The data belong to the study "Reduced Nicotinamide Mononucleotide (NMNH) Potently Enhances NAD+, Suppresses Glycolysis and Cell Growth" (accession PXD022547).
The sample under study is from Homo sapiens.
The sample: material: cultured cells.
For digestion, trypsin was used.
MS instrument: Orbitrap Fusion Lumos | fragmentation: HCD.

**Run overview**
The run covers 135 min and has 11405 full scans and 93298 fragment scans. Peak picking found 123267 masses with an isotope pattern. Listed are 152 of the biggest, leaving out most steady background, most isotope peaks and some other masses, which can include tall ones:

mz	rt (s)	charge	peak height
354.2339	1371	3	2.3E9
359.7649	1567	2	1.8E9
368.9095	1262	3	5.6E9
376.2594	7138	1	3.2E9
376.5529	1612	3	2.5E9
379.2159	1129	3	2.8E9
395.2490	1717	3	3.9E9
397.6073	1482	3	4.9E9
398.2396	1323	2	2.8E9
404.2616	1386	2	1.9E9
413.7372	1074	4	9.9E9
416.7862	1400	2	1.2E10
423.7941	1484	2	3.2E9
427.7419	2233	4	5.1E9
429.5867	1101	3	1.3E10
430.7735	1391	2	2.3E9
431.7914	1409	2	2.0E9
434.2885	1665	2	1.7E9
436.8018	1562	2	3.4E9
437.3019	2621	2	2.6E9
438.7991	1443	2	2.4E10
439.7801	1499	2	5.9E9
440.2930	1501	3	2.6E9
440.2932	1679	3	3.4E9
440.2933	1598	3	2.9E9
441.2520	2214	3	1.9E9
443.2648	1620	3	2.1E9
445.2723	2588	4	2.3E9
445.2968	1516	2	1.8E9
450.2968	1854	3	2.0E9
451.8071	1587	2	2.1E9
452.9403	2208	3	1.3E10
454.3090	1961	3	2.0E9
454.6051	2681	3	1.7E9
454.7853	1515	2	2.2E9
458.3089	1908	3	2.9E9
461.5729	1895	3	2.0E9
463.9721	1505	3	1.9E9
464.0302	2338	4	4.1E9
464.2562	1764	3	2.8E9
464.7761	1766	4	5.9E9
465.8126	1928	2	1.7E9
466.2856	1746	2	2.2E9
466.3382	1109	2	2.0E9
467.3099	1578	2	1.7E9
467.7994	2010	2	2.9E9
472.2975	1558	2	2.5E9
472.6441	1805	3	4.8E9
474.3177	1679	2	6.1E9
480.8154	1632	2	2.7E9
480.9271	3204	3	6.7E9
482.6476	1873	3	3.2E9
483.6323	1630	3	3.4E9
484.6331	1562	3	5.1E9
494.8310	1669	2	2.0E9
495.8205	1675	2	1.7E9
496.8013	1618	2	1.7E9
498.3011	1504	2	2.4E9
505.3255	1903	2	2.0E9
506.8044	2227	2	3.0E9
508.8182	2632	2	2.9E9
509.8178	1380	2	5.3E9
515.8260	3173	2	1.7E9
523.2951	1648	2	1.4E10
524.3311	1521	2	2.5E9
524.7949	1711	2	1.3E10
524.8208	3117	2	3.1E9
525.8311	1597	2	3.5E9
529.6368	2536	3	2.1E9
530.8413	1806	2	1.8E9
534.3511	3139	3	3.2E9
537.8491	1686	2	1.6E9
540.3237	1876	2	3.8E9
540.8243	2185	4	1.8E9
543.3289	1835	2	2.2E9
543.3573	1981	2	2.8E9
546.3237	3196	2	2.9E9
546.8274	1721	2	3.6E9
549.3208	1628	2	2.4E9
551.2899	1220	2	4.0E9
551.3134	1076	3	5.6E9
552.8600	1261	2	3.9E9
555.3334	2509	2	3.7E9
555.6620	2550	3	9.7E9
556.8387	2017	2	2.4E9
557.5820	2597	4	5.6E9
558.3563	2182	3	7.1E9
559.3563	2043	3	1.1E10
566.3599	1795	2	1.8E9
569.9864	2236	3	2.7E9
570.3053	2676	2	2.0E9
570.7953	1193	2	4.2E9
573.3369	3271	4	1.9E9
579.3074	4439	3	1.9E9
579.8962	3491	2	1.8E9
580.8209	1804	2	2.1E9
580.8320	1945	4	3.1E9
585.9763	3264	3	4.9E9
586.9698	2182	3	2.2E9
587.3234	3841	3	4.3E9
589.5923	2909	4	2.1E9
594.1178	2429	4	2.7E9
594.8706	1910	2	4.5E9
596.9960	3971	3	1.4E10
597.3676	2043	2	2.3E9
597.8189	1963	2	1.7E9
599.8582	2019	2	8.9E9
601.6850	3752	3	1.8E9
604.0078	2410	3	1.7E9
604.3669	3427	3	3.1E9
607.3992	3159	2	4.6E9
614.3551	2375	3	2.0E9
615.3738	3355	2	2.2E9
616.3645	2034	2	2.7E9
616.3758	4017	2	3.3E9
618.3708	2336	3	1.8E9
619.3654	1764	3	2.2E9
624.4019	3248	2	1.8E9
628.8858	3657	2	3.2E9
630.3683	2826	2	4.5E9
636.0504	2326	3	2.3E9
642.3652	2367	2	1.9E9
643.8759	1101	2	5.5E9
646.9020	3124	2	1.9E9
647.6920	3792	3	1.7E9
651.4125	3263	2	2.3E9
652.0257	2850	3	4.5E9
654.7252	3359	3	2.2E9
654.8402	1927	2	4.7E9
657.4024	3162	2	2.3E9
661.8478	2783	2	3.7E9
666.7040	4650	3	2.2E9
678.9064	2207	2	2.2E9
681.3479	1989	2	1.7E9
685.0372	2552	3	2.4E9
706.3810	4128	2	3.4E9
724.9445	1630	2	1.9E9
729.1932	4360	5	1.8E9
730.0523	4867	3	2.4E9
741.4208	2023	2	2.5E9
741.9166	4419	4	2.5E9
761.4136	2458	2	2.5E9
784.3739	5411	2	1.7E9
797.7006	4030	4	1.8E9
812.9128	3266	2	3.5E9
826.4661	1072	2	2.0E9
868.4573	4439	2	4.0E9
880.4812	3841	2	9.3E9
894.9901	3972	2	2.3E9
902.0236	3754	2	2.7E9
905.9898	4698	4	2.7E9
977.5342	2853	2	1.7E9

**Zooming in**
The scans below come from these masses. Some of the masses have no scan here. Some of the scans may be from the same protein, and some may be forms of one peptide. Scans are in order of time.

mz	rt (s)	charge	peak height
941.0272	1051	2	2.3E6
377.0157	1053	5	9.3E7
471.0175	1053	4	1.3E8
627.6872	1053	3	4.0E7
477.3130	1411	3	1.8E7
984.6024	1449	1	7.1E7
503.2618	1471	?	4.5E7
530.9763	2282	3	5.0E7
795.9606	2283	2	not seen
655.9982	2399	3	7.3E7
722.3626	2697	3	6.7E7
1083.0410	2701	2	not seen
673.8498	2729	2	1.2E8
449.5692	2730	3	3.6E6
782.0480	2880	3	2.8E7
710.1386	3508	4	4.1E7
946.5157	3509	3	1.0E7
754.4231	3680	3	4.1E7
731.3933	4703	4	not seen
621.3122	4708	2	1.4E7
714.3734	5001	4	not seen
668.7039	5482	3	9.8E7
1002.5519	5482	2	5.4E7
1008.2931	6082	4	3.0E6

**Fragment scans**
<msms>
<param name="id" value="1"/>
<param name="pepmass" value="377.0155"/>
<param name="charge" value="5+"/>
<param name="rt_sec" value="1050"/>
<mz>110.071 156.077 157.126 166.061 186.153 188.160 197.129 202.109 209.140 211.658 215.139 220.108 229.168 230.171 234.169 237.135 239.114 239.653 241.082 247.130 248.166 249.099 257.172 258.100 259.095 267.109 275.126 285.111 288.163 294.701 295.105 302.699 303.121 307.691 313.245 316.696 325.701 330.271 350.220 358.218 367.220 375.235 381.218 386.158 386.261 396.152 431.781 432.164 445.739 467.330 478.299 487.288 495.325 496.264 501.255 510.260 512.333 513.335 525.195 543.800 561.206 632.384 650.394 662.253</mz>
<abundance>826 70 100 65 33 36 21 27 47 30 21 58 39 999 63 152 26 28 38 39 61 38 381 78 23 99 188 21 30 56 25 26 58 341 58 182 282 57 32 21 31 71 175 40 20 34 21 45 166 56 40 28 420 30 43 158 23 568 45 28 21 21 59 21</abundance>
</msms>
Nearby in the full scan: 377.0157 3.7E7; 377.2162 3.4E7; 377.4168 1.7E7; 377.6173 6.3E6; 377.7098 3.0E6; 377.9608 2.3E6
ID: K(+229.16)HHEEEIVHHK(+229.16) [85%]; alternatively (+229.16)-KHHEEEIVHHK(+229.16) [10%]
The fragments leave the site open.
Peaks accounted for (best match): H immonium (110.071), internal VH-CO (209.140), whole tag (230.171), internal VH (237.135), internal HE-CO (239.114), b2-NH3²⁺ (239.653), internal EE-H2O (241.082), internal HH-CO (247.130), b2²⁺ (248.166), internal HE-H2O (249.099), y2²⁺ (257.172), internal EE (259.095), internal HE (267.109), internal HH (275.126), b3-H2O²⁺ (307.691), b3²⁺ (316.696), y3²⁺ (325.701), a1 (330.271), internal IVH (350.220), y4²⁺ (375.235), b4²⁺ (381.218), internal HEE (396.152), y5²⁺ (431.781), b5²⁺ (445.739), a2 (467.330), b2-NH3 (478.299), b2 (495.325), b6-H2O²⁺ (501.255), b6²⁺ (510.260), y2 (513.335), internal HEEE (525.195), b3 (632.384), y3 (650.394)

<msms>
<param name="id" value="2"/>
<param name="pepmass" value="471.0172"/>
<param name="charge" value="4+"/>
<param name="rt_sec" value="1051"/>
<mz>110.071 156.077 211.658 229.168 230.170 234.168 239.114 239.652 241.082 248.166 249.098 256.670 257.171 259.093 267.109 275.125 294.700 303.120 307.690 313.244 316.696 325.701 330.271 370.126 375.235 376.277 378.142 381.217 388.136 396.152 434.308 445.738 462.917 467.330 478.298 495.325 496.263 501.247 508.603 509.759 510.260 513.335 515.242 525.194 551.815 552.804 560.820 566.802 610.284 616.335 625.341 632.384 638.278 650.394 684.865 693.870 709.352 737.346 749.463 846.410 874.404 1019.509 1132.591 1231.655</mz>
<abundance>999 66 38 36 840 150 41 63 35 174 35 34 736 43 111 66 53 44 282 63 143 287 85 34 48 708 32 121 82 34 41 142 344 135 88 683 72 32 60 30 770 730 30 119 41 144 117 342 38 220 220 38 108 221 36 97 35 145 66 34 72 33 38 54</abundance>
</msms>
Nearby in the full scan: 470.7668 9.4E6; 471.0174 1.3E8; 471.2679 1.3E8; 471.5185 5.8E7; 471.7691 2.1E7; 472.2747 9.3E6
Same neutral mass as scan 1, at another charge and at about the same time. Shared peaks include that scan's b4²⁺, b5²⁺, b6²⁺, y2, y2²⁺, y3, y3²⁺ and y4²⁺.
ID: K(+229.16)HHEEEIVHHK(+229.16) [50%]; alternatively (+229.16)-KHHEEEIVHHK(+229.16) [45%]
The fragments leave the site open.
Peaks accounted for (best match): H immonium (110.071), whole tag (230.170), internal HE-CO (239.114), b2-NH3²⁺ (239.652), internal EE-H2O (241.082), b2²⁺ (248.166), internal HE-H2O (249.098), y2²⁺ (257.171), internal EE (259.093), internal HE (267.109), internal HH (275.125), b3-H2O²⁺ (307.690), b3²⁺ (316.696), y3²⁺ (325.701), a1 (330.271), internal EEE-H2O (370.126), y4²⁺ (375.235), y1 (376.277), internal HEE-H2O (378.142), b4²⁺ (381.217), internal EEE (388.136), internal HEE (396.152), b5²⁺ (445.738), y9³⁺ (462.917), a2 (467.330), b2-NH3 (478.298), b2 (495.325), y10³⁺ (508.603), b6²⁺ (510.260), y2 (513.335), internal HEEE (525.194), y7-H2O²⁺ (551.815), y7²⁺ (560.820), b7²⁺ (566.802), b8²⁺ (616.335), y8²⁺ (625.341), b3 (632.384), y3 (650.394), b9²⁺ (684.865), y9²⁺ (693.870), y4 (749.463), b6 (1019.509), b7 (1132.591), b8 (1231.655)

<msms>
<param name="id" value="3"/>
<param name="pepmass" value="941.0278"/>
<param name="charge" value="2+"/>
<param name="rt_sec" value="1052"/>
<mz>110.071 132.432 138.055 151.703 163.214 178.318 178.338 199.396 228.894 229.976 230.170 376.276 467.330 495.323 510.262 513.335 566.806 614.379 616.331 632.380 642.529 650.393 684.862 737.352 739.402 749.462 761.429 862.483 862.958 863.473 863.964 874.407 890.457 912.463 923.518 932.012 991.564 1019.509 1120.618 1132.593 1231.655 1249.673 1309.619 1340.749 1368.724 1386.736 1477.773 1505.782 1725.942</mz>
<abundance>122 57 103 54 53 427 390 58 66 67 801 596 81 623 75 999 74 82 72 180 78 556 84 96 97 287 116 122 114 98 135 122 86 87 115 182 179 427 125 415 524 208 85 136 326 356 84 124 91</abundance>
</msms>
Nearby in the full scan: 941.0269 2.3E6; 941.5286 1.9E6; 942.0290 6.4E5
Same neutral mass as scan 1, at another charge and at about the same time. A modification may sit on another residue here, which would move the fragments between the two sites. Recurring here: that scan's b2, b3, b6²⁺, y2 and y3.
ID: (+229.16)-KHHEEEIVHHK(+229.16) [95%]
Peaks accounted for: H immonium (110.071), whole tag (230.170), y1 (376.276), a2 (467.330), b2 (495.323), b6²⁺ (510.262), y2 (513.335), b7²⁺ (566.806), b3-H2O (614.379), b8²⁺ (616.331), b3 (632.380), y3 (650.393), b9²⁺ (684.862), y4 (749.462), b4 (761.429), b5 (890.457), p-H2O²⁺ (932.012), b6 (1019.509), y7 (1120.618), b7 (1132.593), b8 (1231.655), y8 (1249.673), b9 (1368.724), y9 (1386.736), b10 (1505.782)

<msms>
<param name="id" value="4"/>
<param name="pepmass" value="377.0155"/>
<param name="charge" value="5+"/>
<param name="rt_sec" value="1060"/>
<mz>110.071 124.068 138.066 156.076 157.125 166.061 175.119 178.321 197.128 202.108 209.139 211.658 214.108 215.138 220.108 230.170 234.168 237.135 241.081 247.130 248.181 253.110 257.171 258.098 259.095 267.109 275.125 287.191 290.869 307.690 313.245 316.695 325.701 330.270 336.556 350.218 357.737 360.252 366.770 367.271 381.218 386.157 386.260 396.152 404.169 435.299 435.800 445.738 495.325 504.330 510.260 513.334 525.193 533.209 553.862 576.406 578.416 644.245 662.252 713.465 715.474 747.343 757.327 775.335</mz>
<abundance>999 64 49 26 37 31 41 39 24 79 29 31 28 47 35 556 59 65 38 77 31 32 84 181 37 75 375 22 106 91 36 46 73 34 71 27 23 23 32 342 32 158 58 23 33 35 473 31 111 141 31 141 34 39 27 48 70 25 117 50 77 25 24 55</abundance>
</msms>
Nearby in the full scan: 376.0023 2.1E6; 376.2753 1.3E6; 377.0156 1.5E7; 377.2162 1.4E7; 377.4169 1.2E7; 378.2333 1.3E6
ID: HHEEEIVHHK(+229.16)K(+229.16) [99%]
Peaks accounted for: H immonium (110.071), b2²⁺ (138.066), internal VH-CO (209.139), whole tag (230.170), internal VH (237.135), a2 (247.130), b4²⁺ (267.109), b2 (275.125), y3³⁺ (290.869), y4³⁺ (336.556), internal IVH (350.218), y2²⁺ (367.271), b3-H2O (386.157), internal HEE (396.152), b3 (404.169), y3²⁺ (435.800), internal HK(+229.16) (495.325), y4²⁺ (504.330), internal HEEE (525.193), b4 (533.209), y5²⁺ (553.862), b5-H2O (644.245), b5 (662.252), a6 (747.343), b6-H2O (757.327), b6 (775.335)

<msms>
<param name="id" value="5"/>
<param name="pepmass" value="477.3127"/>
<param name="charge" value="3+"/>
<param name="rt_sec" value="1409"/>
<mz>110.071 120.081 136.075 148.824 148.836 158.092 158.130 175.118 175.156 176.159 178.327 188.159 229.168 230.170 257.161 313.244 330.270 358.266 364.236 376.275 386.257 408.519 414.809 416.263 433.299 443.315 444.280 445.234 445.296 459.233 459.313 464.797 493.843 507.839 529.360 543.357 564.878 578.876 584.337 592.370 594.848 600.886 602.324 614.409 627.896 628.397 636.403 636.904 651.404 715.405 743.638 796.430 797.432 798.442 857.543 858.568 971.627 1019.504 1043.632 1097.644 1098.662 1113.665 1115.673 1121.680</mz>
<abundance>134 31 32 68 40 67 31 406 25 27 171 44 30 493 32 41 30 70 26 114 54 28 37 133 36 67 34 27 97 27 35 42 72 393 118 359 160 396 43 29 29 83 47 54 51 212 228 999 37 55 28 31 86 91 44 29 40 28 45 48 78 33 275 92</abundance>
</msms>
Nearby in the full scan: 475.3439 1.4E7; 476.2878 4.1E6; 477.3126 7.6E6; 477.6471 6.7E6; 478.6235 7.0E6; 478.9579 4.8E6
ID: (+229.16)-KK(+229.16)LGEAAVR [85%]; alternatively K(+229.16)K(+229.16)LGEAAVR [10%]
The fragments leave the site open.
Peaks accounted for (best match): y1-NH3 (158.092), y1 (175.118), whole tag (230.170), y2-NH3 (257.161), a1 (330.270), b1 (358.266), b3²⁺ (414.809), y4 (416.263), b4²⁺ (443.315), b5²⁺ (507.839), b6²⁺ (543.357), b7²⁺ (578.876), y6 (602.324), y7 (715.405)

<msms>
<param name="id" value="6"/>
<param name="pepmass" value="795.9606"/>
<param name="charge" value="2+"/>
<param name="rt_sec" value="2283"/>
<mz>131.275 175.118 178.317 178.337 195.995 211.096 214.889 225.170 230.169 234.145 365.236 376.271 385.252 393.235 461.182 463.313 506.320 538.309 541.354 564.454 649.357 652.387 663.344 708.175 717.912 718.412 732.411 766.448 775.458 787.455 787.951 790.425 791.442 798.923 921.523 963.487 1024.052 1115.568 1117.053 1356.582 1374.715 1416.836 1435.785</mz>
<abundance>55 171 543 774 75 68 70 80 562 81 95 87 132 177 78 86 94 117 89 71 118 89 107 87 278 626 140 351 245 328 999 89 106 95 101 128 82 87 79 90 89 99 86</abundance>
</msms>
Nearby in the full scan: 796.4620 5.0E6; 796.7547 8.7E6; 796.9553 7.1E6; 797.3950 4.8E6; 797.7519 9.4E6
ID: (+229.16)-YISSQIERPIR [99%]
Peaks accounted for: y1 (175.118), whole tag (230.169), a1 (365.236), y3 (385.252), b1 (393.235), b2 (506.320), y4 (541.354), y5-H2O (652.387), y6-NH3 (766.448), p-NH3²⁺ (787.455), b5-H2O (790.425), b6 (921.523)

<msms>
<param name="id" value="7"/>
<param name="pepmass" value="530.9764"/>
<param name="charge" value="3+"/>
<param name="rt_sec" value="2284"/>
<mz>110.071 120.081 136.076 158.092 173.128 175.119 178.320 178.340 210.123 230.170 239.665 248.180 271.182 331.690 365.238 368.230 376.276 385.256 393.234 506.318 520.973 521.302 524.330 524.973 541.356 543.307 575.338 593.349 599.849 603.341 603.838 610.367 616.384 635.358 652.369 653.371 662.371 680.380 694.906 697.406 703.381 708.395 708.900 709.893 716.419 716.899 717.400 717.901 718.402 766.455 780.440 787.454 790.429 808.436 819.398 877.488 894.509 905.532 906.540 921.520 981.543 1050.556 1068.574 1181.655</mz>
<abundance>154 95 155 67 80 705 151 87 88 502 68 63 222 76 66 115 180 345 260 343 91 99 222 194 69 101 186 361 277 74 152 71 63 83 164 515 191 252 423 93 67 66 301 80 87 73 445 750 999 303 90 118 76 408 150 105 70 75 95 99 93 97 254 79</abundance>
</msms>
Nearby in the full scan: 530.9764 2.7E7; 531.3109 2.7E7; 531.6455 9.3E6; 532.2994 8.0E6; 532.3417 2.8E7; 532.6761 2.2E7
The same neutral mass as scan 6, at another charge and at about the same time. Recurring here: that scan's b1, b2, b6, y1, y3 and y4.
ID: (+229.16)-YISSQIERPIR [99%]
Peaks accounted for: Y immonium (136.076), y1-NH3 (158.092), y1 (175.119), whole tag (230.170), y4²⁺ (271.182), a1 (365.238), y3-NH3 (368.230), y3 (385.256), b1 (393.234), b2 (506.318), y4-NH3 (524.330), p-H2O³⁺ (524.973), y4 (541.356), y9²⁺ (543.307), b3-H2O (575.338), b3 (593.349), y10²⁺ (599.849), b8²⁺ (603.838), b9²⁺ (652.369), y5-NH3 (653.371), b4-H2O (662.371), b4 (680.380), b10²⁺ (708.900), y6-NH3 (766.455), a5 (780.440), b5-H2O (790.429), b5 (808.436), y7-NH3 (894.509), b6 (921.520), y8-NH3 (981.543), y9-NH3 (1068.574), y10-NH3 (1181.655)

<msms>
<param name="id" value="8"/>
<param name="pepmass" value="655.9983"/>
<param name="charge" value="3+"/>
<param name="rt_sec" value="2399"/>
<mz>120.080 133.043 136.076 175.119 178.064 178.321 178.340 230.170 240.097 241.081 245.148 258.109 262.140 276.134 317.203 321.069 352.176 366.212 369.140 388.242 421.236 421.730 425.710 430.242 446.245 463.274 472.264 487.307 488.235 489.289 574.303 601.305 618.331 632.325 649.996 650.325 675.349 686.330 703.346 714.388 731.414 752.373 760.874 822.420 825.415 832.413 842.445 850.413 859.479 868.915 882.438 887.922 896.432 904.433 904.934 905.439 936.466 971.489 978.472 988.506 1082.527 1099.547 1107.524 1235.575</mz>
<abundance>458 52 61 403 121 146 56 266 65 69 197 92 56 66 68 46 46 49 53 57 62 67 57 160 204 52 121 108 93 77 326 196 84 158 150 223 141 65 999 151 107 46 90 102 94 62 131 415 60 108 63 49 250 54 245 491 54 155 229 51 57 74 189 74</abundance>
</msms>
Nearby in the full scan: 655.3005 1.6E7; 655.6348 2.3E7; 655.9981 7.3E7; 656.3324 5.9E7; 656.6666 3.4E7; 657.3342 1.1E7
ID: (+229.16)-SEQEFQEQLESARR [99%]
Peaks accounted for: F immonium (120.080), y1 (175.119), whole tag (230.170), internal EQ-H2O (240.097), y4²⁺ (245.148), internal EQ (258.109), internal FQ (276.134), b1 (317.203), y6²⁺ (366.212), y7-H2O²⁺ (421.236), y7-NH3²⁺ (421.730), y7²⁺ (430.242), b2 (446.245), y4-NH3 (472.264), y4 (489.289), b3 (574.303), y5-NH3 (601.305), y5 (618.331), y10²⁺ (632.325), p-H2O³⁺ (649.996), p-NH3³⁺ (650.325), a4 (675.349), b4 (703.346), y6-NH3 (714.388), y6 (731.414), y12²⁺ (760.874), a5 (822.420), y7-NH3 (842.445), b5 (850.413), y7 (859.479), b13-NH3²⁺ (887.922), b13²⁺ (896.432), y8-NH3 (971.489), b6 (978.472), y8 (988.506), y9-NH3 (1099.547), b7 (1107.524), b8 (1235.575)

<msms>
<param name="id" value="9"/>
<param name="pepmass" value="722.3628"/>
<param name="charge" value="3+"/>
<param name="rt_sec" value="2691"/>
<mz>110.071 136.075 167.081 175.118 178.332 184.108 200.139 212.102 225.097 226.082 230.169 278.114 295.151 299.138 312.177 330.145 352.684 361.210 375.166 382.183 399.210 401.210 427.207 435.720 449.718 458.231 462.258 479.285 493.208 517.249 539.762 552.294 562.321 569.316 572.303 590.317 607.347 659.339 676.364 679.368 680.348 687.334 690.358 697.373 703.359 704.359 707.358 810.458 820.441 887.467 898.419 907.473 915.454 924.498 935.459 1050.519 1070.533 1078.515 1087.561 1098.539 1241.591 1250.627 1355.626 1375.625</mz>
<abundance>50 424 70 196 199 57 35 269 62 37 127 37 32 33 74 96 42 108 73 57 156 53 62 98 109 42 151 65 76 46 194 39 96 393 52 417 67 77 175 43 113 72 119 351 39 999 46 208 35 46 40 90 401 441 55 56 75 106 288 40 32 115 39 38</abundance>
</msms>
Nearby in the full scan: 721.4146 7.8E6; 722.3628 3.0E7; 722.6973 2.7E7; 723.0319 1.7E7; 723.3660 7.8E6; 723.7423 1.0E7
ID: (+229.16)-MTQNPNYYNLQGISHR [99%]
Peaks accounted for: H immonium (110.071), Y immonium (136.075), y1 (175.118), internal NP-CO (184.108), internal NP (212.102), internal SH (225.097), whole tag (230.169), internal NY (278.114), y2-NH3 (295.151), y2 (312.177), b1 (361.210), internal PNY (375.166), y3-NH3 (382.183), y3 (399.210), b2 (462.258), y5-NH3 (552.294), a3 (562.321), y5 (569.316), b3-H2O (572.303), b3 (590.317), a4 (676.364), y6-H2O (679.368), y6-NH3 (680.348), b4-NH3 (687.334), y6 (697.373), b4 (704.359), y7 (810.458), b6-NH3 (898.419), y8-NH3 (907.473), b6 (915.454), y8 (924.498), a7 (1050.519), y9-NH3 (1070.533), b7 (1078.515), y9 (1087.561), b8 (1241.591), y10 (1250.627), b9 (1355.626)

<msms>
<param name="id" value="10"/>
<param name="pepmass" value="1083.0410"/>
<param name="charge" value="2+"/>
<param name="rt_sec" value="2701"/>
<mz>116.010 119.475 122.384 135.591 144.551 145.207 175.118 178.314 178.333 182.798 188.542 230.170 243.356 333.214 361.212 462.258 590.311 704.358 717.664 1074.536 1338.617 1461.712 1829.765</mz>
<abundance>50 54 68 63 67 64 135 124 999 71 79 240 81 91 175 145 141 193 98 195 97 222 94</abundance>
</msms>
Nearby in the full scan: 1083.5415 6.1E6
The same neutral mass as scan 9, in a different charge state and at about the same time. Recurring here: that scan's b1, b2, b3, b4 and y1.
ID: (+229.16)-MTQNPNYYNLQGISHR [90%]
Peaks accounted for: y1 (175.118), whole tag (230.170), a1 (333.214), b1 (361.212), b2 (462.258), b3 (590.311), b4 (704.358), p-NH3²⁺ (1074.536), b9-NH3 (1338.617), y12 (1461.712)

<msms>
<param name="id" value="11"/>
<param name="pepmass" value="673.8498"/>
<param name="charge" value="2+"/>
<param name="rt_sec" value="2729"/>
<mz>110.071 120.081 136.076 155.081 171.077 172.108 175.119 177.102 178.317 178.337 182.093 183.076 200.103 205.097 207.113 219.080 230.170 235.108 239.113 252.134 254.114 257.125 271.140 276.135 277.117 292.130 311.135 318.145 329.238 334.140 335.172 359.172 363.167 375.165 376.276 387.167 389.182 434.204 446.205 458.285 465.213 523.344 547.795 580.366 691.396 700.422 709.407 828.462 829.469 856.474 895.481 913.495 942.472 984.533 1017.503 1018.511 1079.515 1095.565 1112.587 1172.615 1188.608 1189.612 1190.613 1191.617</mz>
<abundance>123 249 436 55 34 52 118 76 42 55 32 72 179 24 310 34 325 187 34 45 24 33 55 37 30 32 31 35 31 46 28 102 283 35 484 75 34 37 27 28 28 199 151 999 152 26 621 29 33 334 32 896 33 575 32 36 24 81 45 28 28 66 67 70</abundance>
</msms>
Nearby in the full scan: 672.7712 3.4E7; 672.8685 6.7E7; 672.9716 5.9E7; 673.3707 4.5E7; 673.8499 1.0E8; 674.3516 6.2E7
ID: YAQAGFEGFK(+229.16) [99%]
Peaks accounted for: F immonium (120.081), Y immonium (136.076), internal AQ-CO (172.108), internal GF-CO (177.102), internal AQ (200.103), internal GF (205.097), a2 (207.113), whole tag (230.170), b2 (235.108), internal QAG (257.125), internal AQA (271.140), internal AGF (276.135), internal FE (277.117), internal GFE (334.140), a3 (335.172), b3 (363.167), y1 (376.276), b4 (434.204), y2 (523.344), y8-H2O²⁺ (547.795), y3 (580.366), y4-H2O (691.396), y4 (709.407), y5 (856.474), y6-H2O (895.481), y6 (913.495), y7 (984.533), y8-NH3 (1095.565), y8 (1112.587)

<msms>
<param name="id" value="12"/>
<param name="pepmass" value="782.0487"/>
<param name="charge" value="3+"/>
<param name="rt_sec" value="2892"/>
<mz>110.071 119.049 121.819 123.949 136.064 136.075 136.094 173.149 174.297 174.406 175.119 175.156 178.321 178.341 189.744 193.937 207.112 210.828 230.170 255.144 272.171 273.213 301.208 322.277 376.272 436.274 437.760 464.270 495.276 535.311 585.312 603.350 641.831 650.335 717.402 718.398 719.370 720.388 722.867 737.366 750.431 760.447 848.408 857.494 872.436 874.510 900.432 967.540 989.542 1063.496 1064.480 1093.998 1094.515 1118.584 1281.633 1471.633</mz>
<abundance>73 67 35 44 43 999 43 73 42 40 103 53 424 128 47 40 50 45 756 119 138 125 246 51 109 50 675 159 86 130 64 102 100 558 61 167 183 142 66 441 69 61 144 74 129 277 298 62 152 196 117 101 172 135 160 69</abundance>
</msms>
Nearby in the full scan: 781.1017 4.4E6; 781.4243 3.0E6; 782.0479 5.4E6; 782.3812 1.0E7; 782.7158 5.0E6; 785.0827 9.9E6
ID: (+229.16)-AYADSYYYEDGGMK(+229.16)PR [99%]
Peaks accounted for: Y immonium (136.075), y1 (175.119), whole tag (230.170), y2-NH3 (255.144), y2 (272.171), a1 (273.213), b1 (301.208), a2 (436.274), y6²⁺ (437.760), b2 (464.270), y7²⁺ (495.276), b3 (535.311), internal GGMK(+229.16) (603.350), b4 (650.335), y10²⁺ (722.867), b5 (737.366), y6-NH3 (857.494), a6 (872.436), y6 (874.510), b6 (900.432), y7 (989.542), b7 (1063.496), y8 (1118.584)

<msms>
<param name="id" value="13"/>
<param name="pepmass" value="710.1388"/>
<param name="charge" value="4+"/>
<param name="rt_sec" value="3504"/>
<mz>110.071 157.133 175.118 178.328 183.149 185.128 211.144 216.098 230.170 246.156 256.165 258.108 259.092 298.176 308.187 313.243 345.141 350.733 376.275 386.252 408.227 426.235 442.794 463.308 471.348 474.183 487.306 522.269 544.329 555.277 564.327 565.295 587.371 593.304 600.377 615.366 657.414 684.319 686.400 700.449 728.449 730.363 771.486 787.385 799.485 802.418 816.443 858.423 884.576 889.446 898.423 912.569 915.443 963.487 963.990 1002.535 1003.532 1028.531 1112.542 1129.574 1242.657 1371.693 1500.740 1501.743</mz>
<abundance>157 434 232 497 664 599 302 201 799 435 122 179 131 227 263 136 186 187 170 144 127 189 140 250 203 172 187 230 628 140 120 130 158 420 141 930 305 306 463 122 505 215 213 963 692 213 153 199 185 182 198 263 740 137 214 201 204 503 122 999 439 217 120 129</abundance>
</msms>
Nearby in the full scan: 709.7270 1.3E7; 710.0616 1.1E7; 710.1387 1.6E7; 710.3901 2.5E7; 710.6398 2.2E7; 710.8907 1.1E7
ID: IAAGEK(+229.16)IPLSQEEITLQGHAFEAR [99%]
Peaks accounted for: H immonium (110.071), a2 (157.133), y1 (175.118), internal IP-CO (183.149), b2 (185.128), internal IP (211.144), internal SQ (216.098), whole tag (230.170), y2 (246.156), b3 (256.165), internal QE (258.108), internal EE (259.092), internal PLS (298.176), internal SQE (345.141), internal PLSQ (426.235), internal K(+229.16)I (471.348), internal SQEE (474.183), internal EK(+229.16) (487.306), y4 (522.269), internal GEK(+229.16) (544.329), internal PLSQE (555.277), y10²⁺ (565.295), y5 (593.304), internal AGEK(+229.16) (615.366), internal GEK(+229.16)I (657.414), internal PLSQEE (684.319), y6 (730.363), y7 (787.385), b6 (799.485), y15²⁺ (858.423), a7 (884.576), y8-NH3 (898.423), b7 (912.569), y8 (915.443), y17²⁺ (963.487), y17²⁺ iso1 (963.990), y9 (1028.531), y10-NH3 (1112.542), y10 (1129.574), y11 (1242.657), y12 (1371.693), y13 (1500.740), y13 iso1 (1501.743)

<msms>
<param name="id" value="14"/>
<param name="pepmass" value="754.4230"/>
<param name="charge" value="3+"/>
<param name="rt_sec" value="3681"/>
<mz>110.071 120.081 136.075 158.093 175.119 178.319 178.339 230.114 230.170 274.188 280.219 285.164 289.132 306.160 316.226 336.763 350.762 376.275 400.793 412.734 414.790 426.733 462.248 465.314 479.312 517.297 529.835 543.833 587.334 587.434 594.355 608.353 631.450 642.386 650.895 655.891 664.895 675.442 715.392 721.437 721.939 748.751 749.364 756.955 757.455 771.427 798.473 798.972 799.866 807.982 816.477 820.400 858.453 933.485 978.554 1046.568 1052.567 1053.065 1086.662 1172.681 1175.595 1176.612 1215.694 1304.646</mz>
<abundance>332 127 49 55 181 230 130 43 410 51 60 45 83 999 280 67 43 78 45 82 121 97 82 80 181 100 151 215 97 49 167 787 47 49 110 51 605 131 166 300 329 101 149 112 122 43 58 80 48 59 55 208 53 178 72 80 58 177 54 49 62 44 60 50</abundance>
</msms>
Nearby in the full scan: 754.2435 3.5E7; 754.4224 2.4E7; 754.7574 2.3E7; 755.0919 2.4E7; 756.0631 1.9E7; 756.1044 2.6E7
ID: (+229.16)-K(+229.16)LQEEELLATQVDMR [99%]
Peaks accounted for: y1-NH3 (158.093), y1 (175.119), internal TQ (230.114), whole tag (230.170), y2-NH3 (289.132), y2 (306.160), b2²⁺ (350.762), b3²⁺ (414.790), b4²⁺ (479.312), b5²⁺ (543.833), b1 (587.434), b6²⁺ (608.353), b7-H2O²⁺ (655.891), b7²⁺ (664.895), b8²⁺ (721.437), b8²⁺ iso1 (721.939), p-NH3³⁺ (748.751), y6 (749.364), b9²⁺ (756.955), b9²⁺ iso1 (757.455), b10-H2O²⁺ (798.473), b10-NH3²⁺ (798.972), y7 (820.400), y8 (933.485), b13²⁺ (978.554), y9 (1046.568), b5 (1086.662), y10 (1175.595), b6 (1215.694), y11 (1304.646)

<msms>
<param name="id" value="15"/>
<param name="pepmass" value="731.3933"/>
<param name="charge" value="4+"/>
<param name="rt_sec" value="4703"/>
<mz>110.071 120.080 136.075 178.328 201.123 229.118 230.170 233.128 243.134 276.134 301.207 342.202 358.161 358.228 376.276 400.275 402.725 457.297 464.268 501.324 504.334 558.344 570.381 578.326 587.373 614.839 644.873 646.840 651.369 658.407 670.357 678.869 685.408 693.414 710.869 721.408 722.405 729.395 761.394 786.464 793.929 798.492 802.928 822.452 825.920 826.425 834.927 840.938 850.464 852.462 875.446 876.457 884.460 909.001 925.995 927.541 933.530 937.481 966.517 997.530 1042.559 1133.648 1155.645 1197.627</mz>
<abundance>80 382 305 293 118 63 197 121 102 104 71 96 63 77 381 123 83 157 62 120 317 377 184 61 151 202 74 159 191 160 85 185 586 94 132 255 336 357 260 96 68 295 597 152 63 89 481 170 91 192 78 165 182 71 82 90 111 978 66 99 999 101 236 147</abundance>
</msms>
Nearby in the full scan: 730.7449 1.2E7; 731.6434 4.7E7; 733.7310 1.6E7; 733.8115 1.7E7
ID: (+229.16)-QVLDLEDLVFTQGSHFM(+15.99)ANK(+229.16)R [99%]
Peaks accounted for: H immonium (110.071), F immonium (120.080), whole tag (230.170), internal LDL (342.202), internal DLE (358.161), b1 (358.228), b2 (457.297), b3 (570.381), y9-CH4SO²⁺ (614.839), y9²⁺ (646.840), y10-CH4SO²⁺ (678.869), b4 (685.408), y10²⁺ (710.869), y11-CH4SO²⁺ (729.395), y11²⁺ (761.394), b5 (798.492), y12-CH4SO²⁺ (802.928), y12-H2O²⁺ (825.920), y12-H2O²⁺ iso1 (826.425), y12²⁺ (834.927), y13-CH4SO²⁺ (852.462), y13²⁺ (884.460), b6 (927.541), b7 (1042.559), b8 (1155.645)
Likely interfering peptide: (+229.16)-AVTGYTDPYTGQQISLFQAM(+15.99)QK(+229.16), charge 4, m/z 731.13; its peaks: y1 (376.276), b2 (400.275), b3 (501.324), y2 (504.334), b4 (558.344), y3 (651.369), b5 (721.408), y4 (722.405), b6 (822.452), y5 (850.464), b7 (937.481), y6 (997.530)

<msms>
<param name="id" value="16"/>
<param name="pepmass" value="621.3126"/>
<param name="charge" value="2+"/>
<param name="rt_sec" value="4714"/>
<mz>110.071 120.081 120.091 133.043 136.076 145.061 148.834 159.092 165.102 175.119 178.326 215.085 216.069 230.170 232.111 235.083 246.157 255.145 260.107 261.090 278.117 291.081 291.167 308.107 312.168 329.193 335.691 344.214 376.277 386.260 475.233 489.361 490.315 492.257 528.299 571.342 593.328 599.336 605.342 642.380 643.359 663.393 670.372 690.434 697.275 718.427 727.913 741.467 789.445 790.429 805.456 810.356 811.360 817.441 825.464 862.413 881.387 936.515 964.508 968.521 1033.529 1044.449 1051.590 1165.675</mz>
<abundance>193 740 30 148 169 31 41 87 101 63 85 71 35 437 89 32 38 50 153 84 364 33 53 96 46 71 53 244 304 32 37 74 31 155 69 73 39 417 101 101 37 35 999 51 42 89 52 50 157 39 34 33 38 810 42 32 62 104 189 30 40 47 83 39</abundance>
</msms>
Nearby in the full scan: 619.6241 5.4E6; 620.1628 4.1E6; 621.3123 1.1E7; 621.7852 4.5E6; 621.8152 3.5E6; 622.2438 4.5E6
ID: (+229.16)-NPSAAFFC(+57.02)V [99%]
Peaks accounted for: F immonium (120.081), C(cam) immonium (133.043), whole tag (230.170), y2-H2O (260.107), y2 (278.117), internal FC(+57.02) (308.107), b1 (344.214), b3 (528.299), a4 (571.342), b4 (599.336), a5 (642.380), b5 (670.372), a6 (789.445), b6 (817.441), a7 (936.515), b7 (964.508)

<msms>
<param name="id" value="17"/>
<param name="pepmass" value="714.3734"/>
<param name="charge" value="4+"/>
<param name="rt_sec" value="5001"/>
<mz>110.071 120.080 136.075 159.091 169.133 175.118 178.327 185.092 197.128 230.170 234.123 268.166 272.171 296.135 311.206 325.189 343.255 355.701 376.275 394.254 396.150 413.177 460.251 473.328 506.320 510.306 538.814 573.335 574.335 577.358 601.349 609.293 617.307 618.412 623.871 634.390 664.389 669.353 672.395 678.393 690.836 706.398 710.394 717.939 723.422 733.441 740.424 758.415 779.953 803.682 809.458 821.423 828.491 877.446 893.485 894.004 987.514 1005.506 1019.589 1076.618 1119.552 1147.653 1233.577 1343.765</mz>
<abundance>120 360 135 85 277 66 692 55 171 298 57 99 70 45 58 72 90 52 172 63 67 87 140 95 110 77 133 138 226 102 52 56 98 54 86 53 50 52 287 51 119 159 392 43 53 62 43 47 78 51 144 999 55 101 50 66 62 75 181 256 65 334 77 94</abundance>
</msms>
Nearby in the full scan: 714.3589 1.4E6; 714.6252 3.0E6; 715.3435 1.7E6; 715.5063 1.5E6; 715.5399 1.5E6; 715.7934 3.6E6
ID: (+229.16)-IYAEDPSNNFMPVAGPLVHLSTPR [99%]
Peaks accounted for: H immonium (110.071), F immonium (120.080), Y immonium (136.075), internal PV-CO (169.133), y1 (175.118), internal PS (185.092), internal PV (197.128), whole tag (230.170), internal PVA (268.166), y2 (272.171), internal PVAG (325.189), b1 (343.255), y6²⁺ (355.701), internal PSNN (413.177), y4 (460.251), b2 (506.320), y9²⁺ (510.306), y10²⁺ (538.814), y5 (573.335), y11²⁺ (574.335), b3 (577.358), y12²⁺ (623.871), y13²⁺ (672.395), b4 (706.398), y6 (710.394), y7 (809.458), b5 (821.423), b7-H2O (987.514), b7 (1005.506), y9 (1019.589), y10 (1076.618), b8 (1119.552), y11 (1147.653), b9 (1233.577), y13 (1343.765)

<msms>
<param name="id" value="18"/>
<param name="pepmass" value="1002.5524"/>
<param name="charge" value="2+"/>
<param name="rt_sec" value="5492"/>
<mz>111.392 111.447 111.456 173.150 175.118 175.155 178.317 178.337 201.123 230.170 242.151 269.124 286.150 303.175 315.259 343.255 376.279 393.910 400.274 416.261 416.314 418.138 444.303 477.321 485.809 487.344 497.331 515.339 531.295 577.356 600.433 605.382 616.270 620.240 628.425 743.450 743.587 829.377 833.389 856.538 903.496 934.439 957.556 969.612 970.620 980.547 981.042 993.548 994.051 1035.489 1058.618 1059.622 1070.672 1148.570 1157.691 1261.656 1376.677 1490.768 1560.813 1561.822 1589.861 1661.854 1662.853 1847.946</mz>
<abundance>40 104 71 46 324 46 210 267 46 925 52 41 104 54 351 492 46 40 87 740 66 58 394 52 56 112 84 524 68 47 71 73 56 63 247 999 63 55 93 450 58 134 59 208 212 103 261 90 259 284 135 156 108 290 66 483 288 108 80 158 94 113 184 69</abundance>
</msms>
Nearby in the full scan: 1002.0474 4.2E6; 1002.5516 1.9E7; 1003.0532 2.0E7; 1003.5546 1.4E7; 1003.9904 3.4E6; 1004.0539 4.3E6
ID: (+229.16)-LTAIDILTTC(+57.02)AADIQR [99%]
Peaks accounted for: y1 (175.118), whole tag (230.170), internal IQ (242.151), y2-NH3 (286.150), y2 (303.175), a1 (315.259), b1 (343.255), y3 (416.261), a2 (416.314), internal C(+57.02)AAD (418.138), b2 (444.303), a3 (487.344), b3-H2O (497.331), b3 (515.339), y4 (531.295), a4 (600.433), b4 (628.425), b5 (743.450), y7 (833.389), b6 (856.538), y8 (934.439), b7 (969.612), b7 iso1 (970.620), p-H2O²⁺ (993.548), p-NH3²⁺ (994.051), y9 (1035.489), b8 (1070.672), y10 (1148.570), y11 (1261.656), y12 (1376.677), y14 (1560.813), y15 (1661.854), y15 iso1 (1662.853)

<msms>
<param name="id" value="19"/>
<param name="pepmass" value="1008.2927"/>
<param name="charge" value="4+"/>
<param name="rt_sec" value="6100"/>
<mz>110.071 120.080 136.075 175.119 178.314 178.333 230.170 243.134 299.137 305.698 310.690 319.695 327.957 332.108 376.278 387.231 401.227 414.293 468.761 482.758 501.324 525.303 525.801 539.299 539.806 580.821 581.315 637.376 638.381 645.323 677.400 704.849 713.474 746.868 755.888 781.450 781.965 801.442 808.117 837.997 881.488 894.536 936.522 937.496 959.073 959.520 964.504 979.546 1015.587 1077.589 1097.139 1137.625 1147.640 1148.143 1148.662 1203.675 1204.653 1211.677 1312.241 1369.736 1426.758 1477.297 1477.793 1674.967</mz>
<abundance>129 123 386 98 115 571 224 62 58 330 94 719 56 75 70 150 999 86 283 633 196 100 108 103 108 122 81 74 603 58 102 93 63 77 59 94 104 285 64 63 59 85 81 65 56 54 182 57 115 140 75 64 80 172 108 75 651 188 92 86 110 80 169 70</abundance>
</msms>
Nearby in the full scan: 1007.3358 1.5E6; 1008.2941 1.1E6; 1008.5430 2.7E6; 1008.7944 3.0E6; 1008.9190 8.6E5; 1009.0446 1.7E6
ID: (+229.16)-IASHYYITN(+0.98)DTVQTYNQLLK(+229.16)PTLSEIELFR [85%]; alternatively other [15%]
Peaks accounted for: H immonium (110.071), F immonium (120.080), Y immonium (136.075), y1 (175.119), whole tag (230.170), internal EI (243.134), b4-H2O²⁺ (310.690), b4²⁺ (319.695), internal TN(+0.98)D (332.108), b5²⁺ (401.227), b2 (414.293), b6²⁺ (482.758), b3 (501.324), b7²⁺ (539.299), b7²⁺ iso1 (539.806), b8-H2O²⁺ (580.821), b4 (638.381), y5 (677.400), b10²⁺ (704.849), b11-NH3²⁺ (746.868), y11²⁺ (781.450), b5 (801.442), y18³⁺ (808.117), y12²⁺ (837.997), y13²⁺ (894.536), b6 (964.504), y15²⁺ (1015.587), b7 (1077.589), y16²⁺ (1097.139), y17²⁺ (1147.640), y17²⁺ iso1 (1148.143), y10 (1204.653), y18²⁺ (1211.677), y22²⁺ (1426.758), y23²⁺ (1477.297), y23²⁺ iso1 (1477.793), y12 (1674.967)

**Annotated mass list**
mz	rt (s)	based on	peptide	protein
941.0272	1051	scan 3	(+229.16)-KHHEEEIVHHK(+229.16)	ATP5IF1
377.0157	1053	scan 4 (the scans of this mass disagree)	HHEEEIVHHK(+229.16)K(+229.16)	ATP5IF1
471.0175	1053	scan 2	K(+229.16)HHEEEIVHHK(+229.16) (site uncertain)	ATP5IF1
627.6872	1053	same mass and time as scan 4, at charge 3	HHEEEIVHHK(+229.16)K(+229.16)	ATP5IF1
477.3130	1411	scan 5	(+229.16)-KK(+229.16)LGEAAVR (site uncertain)	MCCC1
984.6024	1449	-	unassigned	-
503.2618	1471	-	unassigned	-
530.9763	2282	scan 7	(+229.16)-YISSQIERPIR	SNRNP200
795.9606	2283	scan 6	(+229.16)-YISSQIERPIR	SNRNP200
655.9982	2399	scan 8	(+229.16)-SEQEFQEQLESARR	MCCC1
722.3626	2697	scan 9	(+229.16)-MTQNPNYYNLQGISHR	SNRNP200
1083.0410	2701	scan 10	(+229.16)-MTQNPNYYNLQGISHR	SNRNP200
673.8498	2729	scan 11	YAQAGFEGFK(+229.16)	SNRNP200
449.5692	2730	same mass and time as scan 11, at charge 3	YAQAGFEGFK(+229.16)	SNRNP200
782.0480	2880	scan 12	(+229.16)-AYADSYYYEDGGMK(+229.16)PR	CCDC50
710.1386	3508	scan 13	IAAGEK(+229.16)IPLSQEEITLQGHAFEAR	MCCC1
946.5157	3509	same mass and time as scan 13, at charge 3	IAAGEK(+229.16)IPLSQEEITLQGHAFEAR	MCCC1
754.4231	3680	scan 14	(+229.16)-K(+229.16)LQEEELLATQVDMR	CCDC50
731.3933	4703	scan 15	(+229.16)-QVLDLEDLVFTQGSHFM(+15.99)ANK(+229.16)R	SNRNP200
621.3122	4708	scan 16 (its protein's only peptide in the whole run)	(+229.16)-NPSAAFFC(+57.02)V	GGCT (rests on one peptide)
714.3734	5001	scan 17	(+229.16)-IYAEDPSNNFMPVAGPLVHLSTPR	MCCC1
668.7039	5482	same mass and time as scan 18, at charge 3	(+229.16)-LTAIDILTTC(+57.02)AADIQR	SNRNP200
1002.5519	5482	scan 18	(+229.16)-LTAIDILTTC(+57.02)AADIQR	SNRNP200
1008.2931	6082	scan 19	(+229.16)-IASHYYITN(+0.98)DTVQTYNQLLK(+229.16)PTLSEIELFR	SNRNP200

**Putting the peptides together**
- Scans 1, 2, 3 and 4: 2 peptides of ATPase inhibitor, mitochondrial (ATP5IF1, Q9UII2). These scans cover residues 72-83 of its 106 residues.
- Scans 5, 8, 13 and 17: 4 peptides of Methylcrotonoyl-CoA carboxylase subunit alpha, mitochondrial (MCCC1, Q96RQ3). These scans cover residues 220-233, 300-308 and 362-409 of its 725 residues.
- Scans 6, 7, 9, 10, 11, 15, 18 and 19: 6 peptides of U5 small nuclear ribonucleoprotein 200 kDa helicase (SNRNP200, O75643). These scans cover residues 407-427, 470-479, 987-1016, 1476-1486, 1571-1586 and 1764-1779 of its 2136 residues.
- Scans 12 and 14: 2 peptides of Coiled-coil domain-containing protein 50 (CCDC50, Q8IVM0). These scans cover residues 139-154 and 181-195 of its 306 residues.